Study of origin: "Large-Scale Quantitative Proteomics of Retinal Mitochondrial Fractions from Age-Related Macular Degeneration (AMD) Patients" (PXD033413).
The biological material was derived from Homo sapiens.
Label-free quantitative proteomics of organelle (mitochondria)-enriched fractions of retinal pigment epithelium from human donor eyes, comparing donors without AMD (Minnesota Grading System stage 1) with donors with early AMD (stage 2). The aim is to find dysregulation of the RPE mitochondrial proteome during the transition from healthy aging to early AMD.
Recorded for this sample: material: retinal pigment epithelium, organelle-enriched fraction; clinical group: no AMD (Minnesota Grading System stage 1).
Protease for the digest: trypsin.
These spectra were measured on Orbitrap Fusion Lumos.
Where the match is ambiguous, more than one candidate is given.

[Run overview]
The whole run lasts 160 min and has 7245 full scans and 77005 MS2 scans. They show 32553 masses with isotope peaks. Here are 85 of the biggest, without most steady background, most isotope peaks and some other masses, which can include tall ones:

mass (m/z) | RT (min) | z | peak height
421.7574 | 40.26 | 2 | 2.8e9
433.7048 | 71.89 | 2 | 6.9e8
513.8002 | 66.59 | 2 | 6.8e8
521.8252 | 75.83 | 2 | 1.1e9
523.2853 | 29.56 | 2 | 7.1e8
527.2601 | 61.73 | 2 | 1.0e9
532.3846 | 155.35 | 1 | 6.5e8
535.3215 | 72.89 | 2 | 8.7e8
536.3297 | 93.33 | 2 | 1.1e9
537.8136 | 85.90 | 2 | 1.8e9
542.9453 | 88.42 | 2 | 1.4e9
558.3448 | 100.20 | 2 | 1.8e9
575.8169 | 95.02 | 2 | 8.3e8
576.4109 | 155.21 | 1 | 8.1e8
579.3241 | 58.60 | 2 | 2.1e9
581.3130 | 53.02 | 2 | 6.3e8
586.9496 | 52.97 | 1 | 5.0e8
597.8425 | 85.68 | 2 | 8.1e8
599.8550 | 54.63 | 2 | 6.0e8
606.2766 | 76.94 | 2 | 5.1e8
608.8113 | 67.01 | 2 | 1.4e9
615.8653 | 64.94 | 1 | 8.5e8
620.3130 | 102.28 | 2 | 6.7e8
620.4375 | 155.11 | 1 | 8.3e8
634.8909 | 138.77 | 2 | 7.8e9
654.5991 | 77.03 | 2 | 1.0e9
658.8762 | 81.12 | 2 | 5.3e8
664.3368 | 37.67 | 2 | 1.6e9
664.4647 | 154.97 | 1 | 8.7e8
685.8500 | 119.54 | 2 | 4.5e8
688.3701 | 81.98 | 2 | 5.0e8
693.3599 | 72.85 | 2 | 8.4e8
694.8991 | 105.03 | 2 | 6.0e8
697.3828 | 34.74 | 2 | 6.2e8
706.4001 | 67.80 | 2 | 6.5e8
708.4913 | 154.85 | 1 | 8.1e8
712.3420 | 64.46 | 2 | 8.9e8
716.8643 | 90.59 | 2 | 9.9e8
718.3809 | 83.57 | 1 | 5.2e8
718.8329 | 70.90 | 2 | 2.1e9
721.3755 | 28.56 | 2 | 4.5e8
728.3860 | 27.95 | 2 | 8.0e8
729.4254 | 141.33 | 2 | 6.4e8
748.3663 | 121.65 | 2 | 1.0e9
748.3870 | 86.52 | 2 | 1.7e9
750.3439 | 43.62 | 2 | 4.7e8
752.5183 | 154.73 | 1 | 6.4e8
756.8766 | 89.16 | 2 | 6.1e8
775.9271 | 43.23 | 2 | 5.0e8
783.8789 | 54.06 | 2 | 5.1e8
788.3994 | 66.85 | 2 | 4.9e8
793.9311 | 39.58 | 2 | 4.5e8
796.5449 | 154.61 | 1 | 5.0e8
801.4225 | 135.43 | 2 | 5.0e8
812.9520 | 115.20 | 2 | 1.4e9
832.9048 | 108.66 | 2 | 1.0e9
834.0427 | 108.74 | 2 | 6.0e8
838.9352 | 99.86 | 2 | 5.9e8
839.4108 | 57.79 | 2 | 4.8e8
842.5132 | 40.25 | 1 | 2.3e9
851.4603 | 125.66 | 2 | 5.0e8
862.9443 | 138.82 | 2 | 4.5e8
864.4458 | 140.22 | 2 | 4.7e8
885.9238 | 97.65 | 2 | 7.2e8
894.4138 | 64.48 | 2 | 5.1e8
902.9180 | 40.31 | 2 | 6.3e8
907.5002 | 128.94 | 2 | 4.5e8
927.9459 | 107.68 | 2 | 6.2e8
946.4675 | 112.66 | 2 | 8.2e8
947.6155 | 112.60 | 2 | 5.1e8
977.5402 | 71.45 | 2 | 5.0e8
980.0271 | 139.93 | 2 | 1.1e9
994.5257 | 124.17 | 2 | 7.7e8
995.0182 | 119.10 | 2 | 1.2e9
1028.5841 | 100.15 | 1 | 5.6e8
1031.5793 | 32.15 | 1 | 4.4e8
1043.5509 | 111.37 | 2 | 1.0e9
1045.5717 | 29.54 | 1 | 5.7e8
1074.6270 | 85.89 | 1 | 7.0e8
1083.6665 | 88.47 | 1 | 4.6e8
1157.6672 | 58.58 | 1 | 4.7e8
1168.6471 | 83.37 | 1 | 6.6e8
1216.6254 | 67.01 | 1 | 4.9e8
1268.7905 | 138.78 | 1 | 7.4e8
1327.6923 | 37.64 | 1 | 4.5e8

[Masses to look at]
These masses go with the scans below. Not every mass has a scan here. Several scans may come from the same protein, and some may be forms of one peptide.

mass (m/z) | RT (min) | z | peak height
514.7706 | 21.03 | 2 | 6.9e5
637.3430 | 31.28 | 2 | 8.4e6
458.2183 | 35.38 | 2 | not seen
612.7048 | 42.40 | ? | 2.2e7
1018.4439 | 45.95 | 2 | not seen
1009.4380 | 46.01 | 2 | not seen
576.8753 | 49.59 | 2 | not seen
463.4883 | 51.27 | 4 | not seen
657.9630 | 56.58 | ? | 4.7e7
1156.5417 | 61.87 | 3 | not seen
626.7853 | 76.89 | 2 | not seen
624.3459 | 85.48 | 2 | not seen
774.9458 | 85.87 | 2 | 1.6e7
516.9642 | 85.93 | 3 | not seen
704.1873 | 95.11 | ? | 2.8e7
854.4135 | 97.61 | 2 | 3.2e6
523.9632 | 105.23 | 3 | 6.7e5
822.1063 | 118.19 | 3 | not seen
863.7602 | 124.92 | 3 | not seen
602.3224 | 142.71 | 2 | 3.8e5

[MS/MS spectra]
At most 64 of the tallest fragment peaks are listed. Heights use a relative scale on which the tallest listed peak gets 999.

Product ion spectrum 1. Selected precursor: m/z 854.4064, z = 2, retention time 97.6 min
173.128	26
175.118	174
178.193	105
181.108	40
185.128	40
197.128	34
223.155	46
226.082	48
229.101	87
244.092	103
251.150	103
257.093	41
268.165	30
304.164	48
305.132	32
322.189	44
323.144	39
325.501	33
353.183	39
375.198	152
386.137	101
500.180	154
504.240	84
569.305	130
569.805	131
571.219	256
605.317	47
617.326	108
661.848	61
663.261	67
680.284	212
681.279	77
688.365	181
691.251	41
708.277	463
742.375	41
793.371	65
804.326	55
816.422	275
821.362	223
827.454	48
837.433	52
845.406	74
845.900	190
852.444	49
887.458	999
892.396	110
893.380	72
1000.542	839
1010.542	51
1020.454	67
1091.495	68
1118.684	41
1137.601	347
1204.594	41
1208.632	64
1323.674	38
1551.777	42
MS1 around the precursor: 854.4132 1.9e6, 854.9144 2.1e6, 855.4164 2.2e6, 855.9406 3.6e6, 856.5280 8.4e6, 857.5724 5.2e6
Matches:
* C(+39.99)LENAHLAQALEAER | likely
Fragment ions: 887.458 = y(8), 1000.542 = y(9), 708.277 = b(6), 1137.601 = y(10), 816.422 = y(7), 571.219 = b(5), 821.362 = b(7), 680.284 = a(6), 845.900 = prec-NH3++, 688.365 = y(6), 175.118 = y(1), 500.180 = b(4), 375.198 = y(3), 569.805 = y(10)++ isotope, 569.305 = y(10)++, 892.396 = b(8), 617.326 = y(5), 244.092 = internal-EN, 251.150 = internal-HL, 386.137 = b(3), 229.101 = a(2), 504.240 = y(4), 845.406 = prec-H2O++, 1091.495 = b(10), 1020.454 = b(9), 793.371 = a(7), 1208.632 = y(11), 661.848 = y(12)++, 804.326 = b(7)-NH3, 304.164 = y(2), 226.082 = internal-EN-H2O, 223.155 = internal-HL-CO, 322.189 = internal-AHL, 257.093 = b(2), 691.251 = b(6)-NH3, 185.128 = internal-LA, 323.144 = internal-NAH

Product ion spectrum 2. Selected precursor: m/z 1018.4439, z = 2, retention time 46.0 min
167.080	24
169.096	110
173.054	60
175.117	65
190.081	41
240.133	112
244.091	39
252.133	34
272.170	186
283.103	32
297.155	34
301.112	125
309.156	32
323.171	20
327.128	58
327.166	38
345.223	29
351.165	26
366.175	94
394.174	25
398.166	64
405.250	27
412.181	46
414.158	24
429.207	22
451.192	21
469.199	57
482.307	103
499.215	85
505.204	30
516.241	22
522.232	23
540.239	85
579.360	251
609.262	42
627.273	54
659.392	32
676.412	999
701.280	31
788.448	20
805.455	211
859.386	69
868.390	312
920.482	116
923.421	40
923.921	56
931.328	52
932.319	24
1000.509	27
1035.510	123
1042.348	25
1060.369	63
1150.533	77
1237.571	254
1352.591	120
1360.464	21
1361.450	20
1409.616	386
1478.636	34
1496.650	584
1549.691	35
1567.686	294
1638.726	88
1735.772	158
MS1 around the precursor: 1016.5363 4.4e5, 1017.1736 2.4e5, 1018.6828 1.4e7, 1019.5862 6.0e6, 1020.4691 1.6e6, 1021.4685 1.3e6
Matches:
* GDQPAASGDSDDDEPPPLPR | confident
Fragment ions: 676.412 = y(6), 1496.650 = y(14), 1409.616 = y(13), 868.390 = y(17)++, 1567.686 = y(15), 1237.571 = y(11), 579.360 = y(5), 805.455 = y(7), 272.170 = y(2), 1735.772 = y(17), 301.112 = b(3), 1035.510 = y(9), 1352.591 = y(12), 920.482 = y(8), 240.133 = internal-PAA, 169.096 = internal-PA, 482.307 = y(4), 1638.726 = y(16), 540.239 = b(6), 499.215 = internal-PAASGD, 1150.533 = y(10), 859.386 = y(17)-H2O++, 175.117 = y(1), 398.166 = b(4), 173.054 = b(2), 469.199 = b(5), 923.921 = y(18)-H2O++ isotope, 627.273 = b(7), 412.181 = internal-DQPA, 609.262 = b(7)-H2O, 923.421 = y(18)-H2O++, 244.091 = internal-DQ, 327.166 = internal-PAAS, 297.155 = internal-QPA, 1478.636 = y(14)-H2O, 659.392 = y(6)-NH3, 283.103 = b(3)-H2O, 405.250 = internal-PPPL, 522.232 = b(6)-H2O, 451.192 = b(5)-H2O, 1360.464 = b(14)

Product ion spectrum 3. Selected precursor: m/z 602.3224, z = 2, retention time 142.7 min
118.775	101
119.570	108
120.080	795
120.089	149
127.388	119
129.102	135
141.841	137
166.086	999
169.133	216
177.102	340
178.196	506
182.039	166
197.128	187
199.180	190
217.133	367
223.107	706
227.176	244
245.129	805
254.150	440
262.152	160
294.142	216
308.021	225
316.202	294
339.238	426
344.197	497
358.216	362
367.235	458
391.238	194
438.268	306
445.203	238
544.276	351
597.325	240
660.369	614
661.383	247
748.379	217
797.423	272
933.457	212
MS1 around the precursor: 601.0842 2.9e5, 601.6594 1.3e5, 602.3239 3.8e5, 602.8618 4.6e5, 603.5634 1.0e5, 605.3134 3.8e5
Matches:
* EAPFVPVGIAGF | confident
Fragment ions: 166.086 = y(1), 120.080 = immonium F, 223.107 = y(2), 660.369 = y(7), 344.197 = internal-PFV, 367.235 = internal-PVGI, 254.150 = internal-PVG, 544.276 = b(5), 438.268 = internal-PVGIA, 797.423 = b(8), 445.203 = b(4), 294.142 = y(3)

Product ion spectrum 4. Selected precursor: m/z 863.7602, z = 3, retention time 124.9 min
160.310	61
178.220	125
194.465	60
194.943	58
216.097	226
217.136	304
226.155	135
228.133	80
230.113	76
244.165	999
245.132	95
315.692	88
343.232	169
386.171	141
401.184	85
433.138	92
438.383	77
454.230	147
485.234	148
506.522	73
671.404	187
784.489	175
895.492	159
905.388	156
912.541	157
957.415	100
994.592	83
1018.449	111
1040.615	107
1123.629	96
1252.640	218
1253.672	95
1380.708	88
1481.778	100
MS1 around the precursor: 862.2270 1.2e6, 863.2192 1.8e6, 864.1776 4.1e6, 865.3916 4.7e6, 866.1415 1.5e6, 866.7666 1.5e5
Matches:
* TSQSVSGEEIDAMDVQQLSQIVPK | probable
Fragment ions: 244.165 = y(2), 216.097 = internal-SQ, 671.404 = y(6), 784.489 = y(7), 343.232 = y(3), 912.541 = y(8), 905.388 = b(9), 485.234 = b(5)-H2O, 386.171 = b(4)-H2O, 226.155 = y(2)-H2O, 1018.449 = b(10), 1040.615 = y(9), 433.138 = internal-DAMD, 228.133 = internal-VQ

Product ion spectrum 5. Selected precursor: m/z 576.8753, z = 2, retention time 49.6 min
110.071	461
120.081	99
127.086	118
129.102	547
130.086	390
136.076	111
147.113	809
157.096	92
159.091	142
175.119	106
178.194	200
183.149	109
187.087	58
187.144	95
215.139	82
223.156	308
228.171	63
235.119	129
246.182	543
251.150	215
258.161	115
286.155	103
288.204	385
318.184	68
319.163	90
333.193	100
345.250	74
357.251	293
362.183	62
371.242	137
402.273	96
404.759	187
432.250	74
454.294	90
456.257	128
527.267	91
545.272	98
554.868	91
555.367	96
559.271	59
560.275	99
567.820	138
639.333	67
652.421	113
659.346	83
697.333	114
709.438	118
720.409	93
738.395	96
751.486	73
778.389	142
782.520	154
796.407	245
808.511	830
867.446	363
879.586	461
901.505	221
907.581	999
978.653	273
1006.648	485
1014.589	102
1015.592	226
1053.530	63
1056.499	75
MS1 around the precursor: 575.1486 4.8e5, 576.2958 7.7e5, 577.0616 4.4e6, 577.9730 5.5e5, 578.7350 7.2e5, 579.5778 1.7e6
Matches:
* TLRPALVGVVK | confident
Fragment ions: 907.581 = b(9), 808.511 = b(8), 147.113 = y(1), 129.102 = y(1)-H2O, 246.182 = y(2), 1006.648 = b(10), 879.586 = a(9), 130.086 = y(1)-NH3, 978.653 = a(10), 404.759 = b(8)++, 782.520 = y(8), 371.242 = b(3), 652.421 = b(6), 402.273 = y(4), 187.144 = a(2), 157.096 = internal-VG, 454.294 = b(9)++, 215.139 = b(2), 345.250 = y(3), 751.486 = b(7), 228.171 = y(2)-H2O
Likely co-fragmented peptide: HIEIQVLGDK (2+), giving 251.150 = b(2), 319.163 = y(3), 432.250 = y(4), 720.409 = b(6), 901.505 = y(8), 1014.589 = y(9)

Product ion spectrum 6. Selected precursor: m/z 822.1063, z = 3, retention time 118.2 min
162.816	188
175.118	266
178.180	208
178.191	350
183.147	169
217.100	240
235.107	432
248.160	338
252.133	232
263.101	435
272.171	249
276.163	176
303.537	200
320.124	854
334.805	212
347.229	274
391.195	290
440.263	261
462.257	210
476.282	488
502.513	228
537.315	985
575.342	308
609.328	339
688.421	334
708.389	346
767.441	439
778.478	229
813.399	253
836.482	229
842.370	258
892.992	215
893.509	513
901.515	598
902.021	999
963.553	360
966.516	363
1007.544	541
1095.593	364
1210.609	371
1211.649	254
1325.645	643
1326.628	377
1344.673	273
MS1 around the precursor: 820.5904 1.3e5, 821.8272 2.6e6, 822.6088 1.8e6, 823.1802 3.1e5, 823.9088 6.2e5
Matches:
* FDGVQDPRILMAINGKVFDVTK with an M+1 precursor | confident
Fragment ions: 902.021 = y(16)++ isotope, 320.124 = b(3), 1325.645 = b(12)-H2O, 901.515 = y(16)++, 1007.544 = y(9), 893.509 = y(8), 263.101 = b(2), 235.107 = a(2), 1326.628 = b(12)-NH3, 708.389 = y(6), 609.328 = y(5), 248.160 = y(2), 347.229 = y(3), 836.482 = y(7), 892.992 = y(16)-NH3++, 462.257 = y(4)

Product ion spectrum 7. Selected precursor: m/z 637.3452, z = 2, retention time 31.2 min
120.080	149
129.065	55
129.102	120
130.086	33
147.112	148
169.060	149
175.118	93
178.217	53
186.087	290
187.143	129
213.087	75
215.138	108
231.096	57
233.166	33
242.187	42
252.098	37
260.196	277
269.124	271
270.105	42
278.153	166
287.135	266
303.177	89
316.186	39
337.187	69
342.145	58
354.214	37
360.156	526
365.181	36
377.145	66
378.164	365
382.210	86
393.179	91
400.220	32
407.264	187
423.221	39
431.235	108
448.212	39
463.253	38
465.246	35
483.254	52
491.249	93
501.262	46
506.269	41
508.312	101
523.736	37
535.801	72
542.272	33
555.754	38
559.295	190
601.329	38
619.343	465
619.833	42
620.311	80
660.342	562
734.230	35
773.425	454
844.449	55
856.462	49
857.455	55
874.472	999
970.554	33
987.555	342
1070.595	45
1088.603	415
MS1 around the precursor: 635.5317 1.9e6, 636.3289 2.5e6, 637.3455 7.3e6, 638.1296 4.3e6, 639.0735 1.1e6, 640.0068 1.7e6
Matches:
* GQTLTLTQQQR | confident
Fragment ions: 874.472 = y(7), 660.342 = y(5), 773.425 = y(6), 1088.603 = y(9), 987.555 = y(8), 186.087 = b(2), 269.124 = b(3)-H2O, 287.135 = b(3), 559.295 = y(4), 169.060 = b(2)-NH3, 187.143 = internal-TL-CO, 431.235 = y(3), 215.138 = internal-TL, 175.118 = y(1), 303.177 = y(2), 382.210 = b(4)-H2O, 535.801 = y(9)-H2O++, 483.254 = b(5)-H2O, 856.462 = y(7)-H2O, 501.262 = b(5), 1070.595 = y(9)-H2O, 270.105 = b(3)-NH3, 316.186 = internal-TLT, 542.272 = y(4)-NH3, 400.220 = b(4)

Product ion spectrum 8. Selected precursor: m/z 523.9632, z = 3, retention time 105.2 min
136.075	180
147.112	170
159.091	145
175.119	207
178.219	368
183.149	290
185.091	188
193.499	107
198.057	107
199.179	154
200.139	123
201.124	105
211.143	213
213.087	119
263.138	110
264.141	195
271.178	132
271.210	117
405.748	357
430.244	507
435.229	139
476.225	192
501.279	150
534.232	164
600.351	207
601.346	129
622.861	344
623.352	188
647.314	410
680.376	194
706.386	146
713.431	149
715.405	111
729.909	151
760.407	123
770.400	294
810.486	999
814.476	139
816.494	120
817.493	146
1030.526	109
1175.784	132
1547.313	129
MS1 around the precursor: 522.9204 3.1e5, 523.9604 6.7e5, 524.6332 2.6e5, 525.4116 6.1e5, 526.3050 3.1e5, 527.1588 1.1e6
Matches:
* IPDPSHLPLVAPWK | confident
Fragment ions: 810.486 = y(7), 430.244 = y(3), 647.314 = b(6), 405.748 = y(7)++, 622.861 = y(11)++, 183.149 = a(2), 211.143 = b(2), 600.351 = y(5), 680.376 = y(12)++, 185.091 = internal-PS, 147.112 = y(1), 534.232 = internal-PDPSH, 501.279 = y(4), 713.431 = y(6), 159.091 = immonium W, 760.407 = b(7), 213.087 = internal-PD

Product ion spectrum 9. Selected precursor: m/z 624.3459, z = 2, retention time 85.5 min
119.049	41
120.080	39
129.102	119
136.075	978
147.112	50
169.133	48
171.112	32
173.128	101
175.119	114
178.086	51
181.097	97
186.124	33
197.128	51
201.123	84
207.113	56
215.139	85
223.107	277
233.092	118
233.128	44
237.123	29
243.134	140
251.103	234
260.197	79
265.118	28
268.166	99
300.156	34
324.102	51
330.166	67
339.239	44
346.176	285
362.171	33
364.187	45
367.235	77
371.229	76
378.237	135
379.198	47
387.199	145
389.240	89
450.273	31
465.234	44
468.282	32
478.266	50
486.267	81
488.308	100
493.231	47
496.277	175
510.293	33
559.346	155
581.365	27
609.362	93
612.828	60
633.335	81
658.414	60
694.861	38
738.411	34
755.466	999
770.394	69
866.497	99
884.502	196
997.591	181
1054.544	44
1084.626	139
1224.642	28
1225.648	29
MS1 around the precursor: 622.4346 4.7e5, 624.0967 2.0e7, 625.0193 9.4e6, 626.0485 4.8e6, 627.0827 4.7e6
Matches:
* YSLEPVAVELK | confident
Fragment ions: 755.466 = y(7), 136.075 = immonium Y, 346.176 = b(3)-H2O, 223.107 = a(2), 251.103 = b(2), 884.502 = y(8), 997.591 = y(9), 496.277 = internal-PVAVE, 559.346 = y(5), 243.134 = internal-LE, 1084.626 = y(10), 378.237 = y(7)++, 129.102 = y(1)-H2O, 233.092 = b(2)-H2O, 173.128 = internal-SL-CO, 488.308 = y(4), 268.166 = internal-PVA, 866.497 = y(8)-H2O, 609.362 = internal-PVAVEL, 389.240 = y(3), 215.139 = internal-LE-CO, 201.123 = internal-SL, 260.197 = y(2), 367.235 = internal-PVAV, 371.229 = y(3)-H2O, 330.166 = internal-SLE, 658.414 = y(6), 197.128 = internal-PV, 147.112 = y(1), 169.133 = internal-PV-CO, 493.231 = b(4), 364.187 = b(3), 465.234 = a(4), 300.156 = internal-AVE, 171.112 = internal-VA
Likely co-fragmented peptide: YC(+57.02)GKPYTYAYGLGLNHFVPDR (4+), giving 175.119 = y(1), 324.102 = b(2), 387.199 = y(3), 486.267 = y(4), 633.335 = y(5), 770.394 = y(6), 1054.544 = y(9), 1224.642 = y(11)

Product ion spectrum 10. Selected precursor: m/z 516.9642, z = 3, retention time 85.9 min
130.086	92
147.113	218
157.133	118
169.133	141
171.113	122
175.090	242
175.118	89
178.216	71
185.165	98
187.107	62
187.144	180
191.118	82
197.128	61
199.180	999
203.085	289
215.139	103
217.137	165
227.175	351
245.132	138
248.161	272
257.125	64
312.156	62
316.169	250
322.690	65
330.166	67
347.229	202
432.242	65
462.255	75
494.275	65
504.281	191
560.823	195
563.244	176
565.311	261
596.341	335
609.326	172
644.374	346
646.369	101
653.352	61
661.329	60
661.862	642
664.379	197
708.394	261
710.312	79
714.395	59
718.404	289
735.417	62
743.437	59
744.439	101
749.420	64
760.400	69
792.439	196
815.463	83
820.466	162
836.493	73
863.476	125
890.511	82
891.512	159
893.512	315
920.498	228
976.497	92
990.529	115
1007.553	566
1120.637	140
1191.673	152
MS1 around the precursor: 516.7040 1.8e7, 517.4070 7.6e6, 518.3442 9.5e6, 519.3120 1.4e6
Matches:
* ILMAINGKVFDVTK | confident
Fragment ions: 199.180 = a(2), 661.862 = y(12)++, 1007.553 = y(9), 227.175 = b(2), 596.341 = y(11)++, 893.512 = y(8), 203.085 = internal-MA, 718.404 = y(13)++, 248.161 = y(2), 708.394 = y(6), 316.169 = internal-LMA, 175.090 = internal-MA-CO, 147.113 = y(1), 347.229 = y(3), 560.823 = y(10)++, 504.281 = y(9)++, 609.326 = y(5), 217.137 = internal-LM-CO, 1191.673 = y(11), 1120.637 = y(10), 245.132 = internal-LM, 990.529 = y(9)-NH3, 130.086 = y(1)-NH3, 462.255 = y(4), 836.493 = y(7), 653.352 = y(12)-NH3++

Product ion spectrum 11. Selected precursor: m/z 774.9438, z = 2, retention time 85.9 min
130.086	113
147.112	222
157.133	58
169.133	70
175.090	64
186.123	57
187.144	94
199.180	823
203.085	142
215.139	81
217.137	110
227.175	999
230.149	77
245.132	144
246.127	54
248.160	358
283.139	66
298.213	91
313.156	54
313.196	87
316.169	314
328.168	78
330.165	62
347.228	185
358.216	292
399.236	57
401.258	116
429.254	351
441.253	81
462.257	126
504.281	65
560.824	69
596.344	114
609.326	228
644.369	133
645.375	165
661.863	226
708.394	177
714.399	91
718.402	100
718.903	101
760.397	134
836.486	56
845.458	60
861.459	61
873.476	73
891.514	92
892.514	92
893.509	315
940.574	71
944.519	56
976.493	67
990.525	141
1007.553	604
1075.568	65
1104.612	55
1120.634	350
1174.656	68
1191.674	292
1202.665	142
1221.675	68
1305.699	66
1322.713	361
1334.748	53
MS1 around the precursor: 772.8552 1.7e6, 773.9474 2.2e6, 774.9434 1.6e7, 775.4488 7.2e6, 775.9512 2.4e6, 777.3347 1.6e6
Same neutral mass as scan 10, in a different charge state and at about the same time. Shared peaks include scan 10's y(9), y(9)++, y(10), y(10)++, y(11), y(11)++, y(12)++ and y(13)++.
Matches:
* ILMAINGKVFDVTK | confident
Fragment ions: 227.175 = b(2), 199.180 = a(2), 1007.553 = y(9), 1322.713 = y(12), 248.160 = y(2), 429.254 = b(4), 1120.634 = y(10), 893.509 = y(8), 316.169 = internal-LMA, 358.216 = b(3), 1191.674 = y(11), 609.326 = y(5), 661.863 = y(12)++, 147.112 = y(1), 347.228 = y(3), 708.394 = y(6), 245.132 = internal-LM, 203.085 = internal-MA, 1202.665 = b(11), 990.525 = y(9)-NH3, 462.257 = y(4), 401.258 = a(4), 596.344 = y(11)++, 130.086 = y(1)-NH3, 217.137 = internal-LM-CO, 718.903 = y(13)++ isotope, 718.402 = y(13)++, 230.149 = y(2)-H2O, 940.574 = b(9), 560.824 = y(10)++, 1174.656 = y(11)-NH3, 1305.699 = y(12)-NH3, 504.281 = y(9)++, 175.090 = internal-MA-CO, 399.236 = internal-NGKV, 186.123 = internal-GK, 836.486 = y(7)

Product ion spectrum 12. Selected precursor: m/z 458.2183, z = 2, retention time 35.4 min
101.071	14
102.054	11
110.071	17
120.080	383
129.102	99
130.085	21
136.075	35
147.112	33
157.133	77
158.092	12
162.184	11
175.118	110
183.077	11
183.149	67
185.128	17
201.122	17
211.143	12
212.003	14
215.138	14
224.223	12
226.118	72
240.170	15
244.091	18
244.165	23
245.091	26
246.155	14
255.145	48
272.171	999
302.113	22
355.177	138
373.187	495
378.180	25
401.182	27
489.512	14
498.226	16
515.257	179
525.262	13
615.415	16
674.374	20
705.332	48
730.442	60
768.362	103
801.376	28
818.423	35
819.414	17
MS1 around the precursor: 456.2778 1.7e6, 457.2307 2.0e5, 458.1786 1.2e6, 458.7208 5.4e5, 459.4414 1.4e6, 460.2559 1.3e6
Matches:
* FD(-18.01)GVQDPR | probable
Fragment ions: 272.171 = y(2), 373.187 = a(4), 120.080 = immonium F, 515.257 = y(4), 175.118 = y(1), 768.362 = y(7), 255.145 = y(2)-NH3, 401.182 = b(4), 245.091 = b(2), 302.113 = b(3), 244.091 = internal-QD, 498.226 = y(4)-NH3, 101.071 = immonium Q, 158.092 = y(1)-NH3

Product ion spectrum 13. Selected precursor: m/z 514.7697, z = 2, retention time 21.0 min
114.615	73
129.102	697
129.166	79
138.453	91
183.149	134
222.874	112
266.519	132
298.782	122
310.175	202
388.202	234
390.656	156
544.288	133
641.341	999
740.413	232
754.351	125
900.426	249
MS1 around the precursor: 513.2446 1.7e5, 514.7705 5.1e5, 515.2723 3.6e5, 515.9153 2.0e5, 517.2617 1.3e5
Matches:
* KC(+57.02)VPPHYK | confident
Fragment ions: 641.341 = y(5), 129.102 = y(1)-H2O, 900.426 = y(7), 388.202 = b(3), 740.413 = y(6), 310.175 = y(2), 544.288 = y(4)

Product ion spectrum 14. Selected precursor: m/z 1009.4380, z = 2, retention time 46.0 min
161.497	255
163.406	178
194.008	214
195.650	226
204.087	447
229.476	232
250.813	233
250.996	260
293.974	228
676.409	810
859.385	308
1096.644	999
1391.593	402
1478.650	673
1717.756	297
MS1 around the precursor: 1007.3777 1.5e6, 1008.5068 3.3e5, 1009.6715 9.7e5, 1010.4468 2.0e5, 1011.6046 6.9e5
Matches:
* GDQPAASGD(-18.01)SDDDEPPPLPR | unlikely
* GDQPAASGDSD(-18.01)DDEPPPLPR | unlikely
* GDQPAASGDSDD(-18.01)DEPPPLPR | unlikely
* GDQPAASGDSDDD(-18.01)EPPPLPR | unlikely
The site of the modification is ambiguous.
Fragment ions, taking the likeliest candidate: 676.409 = y(6), 1478.650 = y(14), 1391.593 = y(13), 859.385 = y(17)++, 1717.756 = y(17)

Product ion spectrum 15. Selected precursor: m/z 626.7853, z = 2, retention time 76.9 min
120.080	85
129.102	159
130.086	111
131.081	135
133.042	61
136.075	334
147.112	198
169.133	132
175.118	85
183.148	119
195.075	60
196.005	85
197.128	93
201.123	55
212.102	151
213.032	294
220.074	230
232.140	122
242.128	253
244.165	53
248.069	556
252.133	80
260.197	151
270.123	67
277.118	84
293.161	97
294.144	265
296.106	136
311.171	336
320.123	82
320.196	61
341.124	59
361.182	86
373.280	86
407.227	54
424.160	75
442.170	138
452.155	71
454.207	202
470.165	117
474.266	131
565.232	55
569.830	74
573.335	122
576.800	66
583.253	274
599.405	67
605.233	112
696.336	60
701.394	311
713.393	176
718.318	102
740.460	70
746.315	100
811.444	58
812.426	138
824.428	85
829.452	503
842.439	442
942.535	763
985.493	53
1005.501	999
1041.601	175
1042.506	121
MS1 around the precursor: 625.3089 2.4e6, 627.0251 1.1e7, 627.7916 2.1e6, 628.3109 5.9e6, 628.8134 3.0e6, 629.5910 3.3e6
Matches: none found

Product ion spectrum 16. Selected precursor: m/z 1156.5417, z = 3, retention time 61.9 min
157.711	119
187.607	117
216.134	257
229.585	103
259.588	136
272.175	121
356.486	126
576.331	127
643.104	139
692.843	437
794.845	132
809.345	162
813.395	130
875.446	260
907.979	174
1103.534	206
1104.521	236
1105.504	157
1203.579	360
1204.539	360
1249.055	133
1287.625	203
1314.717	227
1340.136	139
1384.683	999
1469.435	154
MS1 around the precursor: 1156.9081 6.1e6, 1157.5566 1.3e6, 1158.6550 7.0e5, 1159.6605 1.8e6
Matches:
* LSSVSSHDSGFVSQDATYSKPPSPMPSDITSQK | possible
Fragment ions: 1384.683 = y(13), 692.843 = y(13)++, 1203.579 = b(12), 875.446 = y(8), 216.134 = internal-SK, 1103.534 = y(10), 1287.625 = y(12), 576.331 = y(5)

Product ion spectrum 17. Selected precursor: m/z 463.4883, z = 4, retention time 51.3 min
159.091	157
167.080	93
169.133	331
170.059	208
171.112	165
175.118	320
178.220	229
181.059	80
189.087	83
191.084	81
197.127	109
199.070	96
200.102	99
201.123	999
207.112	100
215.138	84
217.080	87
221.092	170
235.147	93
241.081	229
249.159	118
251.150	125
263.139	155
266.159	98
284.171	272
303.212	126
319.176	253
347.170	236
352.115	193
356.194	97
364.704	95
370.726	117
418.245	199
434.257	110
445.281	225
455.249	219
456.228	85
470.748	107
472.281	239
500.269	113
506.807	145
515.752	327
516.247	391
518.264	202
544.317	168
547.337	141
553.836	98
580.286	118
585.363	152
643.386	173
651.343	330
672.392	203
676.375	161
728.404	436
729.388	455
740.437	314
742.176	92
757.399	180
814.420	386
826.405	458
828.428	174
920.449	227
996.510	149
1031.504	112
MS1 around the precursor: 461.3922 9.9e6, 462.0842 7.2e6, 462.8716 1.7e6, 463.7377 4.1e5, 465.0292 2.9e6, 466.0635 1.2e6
Matches:
* KLTELSMQDEELMKR | confident
Fragment ions: 516.247 = y(8)-NH3++, 515.752 = y(8)-H2O++, 175.118 = y(1), 472.281 = b(4), 920.449 = y(7), 455.249 = b(4)-NH3, 672.392 = b(6), 676.375 = y(5), 585.363 = b(5), 547.337 = y(4), 303.212 = y(2), 434.257 = y(3)

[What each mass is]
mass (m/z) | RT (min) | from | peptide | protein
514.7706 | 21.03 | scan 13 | KC(+57.02)VPPHYK | TIMM10
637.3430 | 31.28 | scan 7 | GQTLTLTQQQR | ATP2C1
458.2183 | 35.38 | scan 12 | FD(-18.01)GVQDPR | PGRMC1
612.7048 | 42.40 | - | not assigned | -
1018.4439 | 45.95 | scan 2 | GDQPAASGDSDDDEPPPLPR | PGRMC1
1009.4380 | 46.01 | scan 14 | GDQPAASGD(-18.01)SDDDEPPPLPR (only a guess) | PGRMC1, if the peptide is right
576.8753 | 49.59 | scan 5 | TLRPALVGVVK | GRPEL1
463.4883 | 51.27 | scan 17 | KLTELSMQDEELMKR | TIMM10
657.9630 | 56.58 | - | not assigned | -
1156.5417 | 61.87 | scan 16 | LSSVSSHDSGFVSQDATYSKPPSPMPSDITSQK (uncertain) | MTSS2, if the peptide is right
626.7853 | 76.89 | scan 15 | not assigned | -
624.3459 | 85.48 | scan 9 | YSLEPVAVELK | PGK1
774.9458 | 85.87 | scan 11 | ILMAINGKVFDVTK | PGRMC1
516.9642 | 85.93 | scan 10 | ILMAINGKVFDVTK | PGRMC1
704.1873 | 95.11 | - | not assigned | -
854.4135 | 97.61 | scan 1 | C(+39.99)LENAHLAQALEAER (uncertain) | MPRIP, if the peptide is right
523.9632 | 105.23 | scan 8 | IPDPSHLPLVAPWK | SLC36A1
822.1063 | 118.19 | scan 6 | FDGVQDPRILMAINGKVFDVTK with an M+1 precursor | PGRMC1
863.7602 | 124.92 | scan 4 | TSQSVSGEEIDAMDVQQLSQIVPK | ATP2C1
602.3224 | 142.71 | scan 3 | EAPFVPVGIAGF | HIGD1A

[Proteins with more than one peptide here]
- Scans 2, 6, 10, 11 and 12: 4 peptides of Membrane-associated progesterone receptor component 1 (PGRMC1, O00264). These scans cover residues 48-67 and 81-102 of its 195 residues. Scan 14 may belong here too.
- Scans 4 and 7: 2 peptides of Calcium-transporting ATPase type 2C member 1 (ATP2C1, P98194). These scans cover residues 497-507 and 590-613 of its 919 residues.
- Scans 13 and 17: 2 peptides of Mitochondrial import inner membrane translocase subunit Tim10 (TIMM10, P62072). These scans cover residues 32-39 and 68-82 of its 90 residues.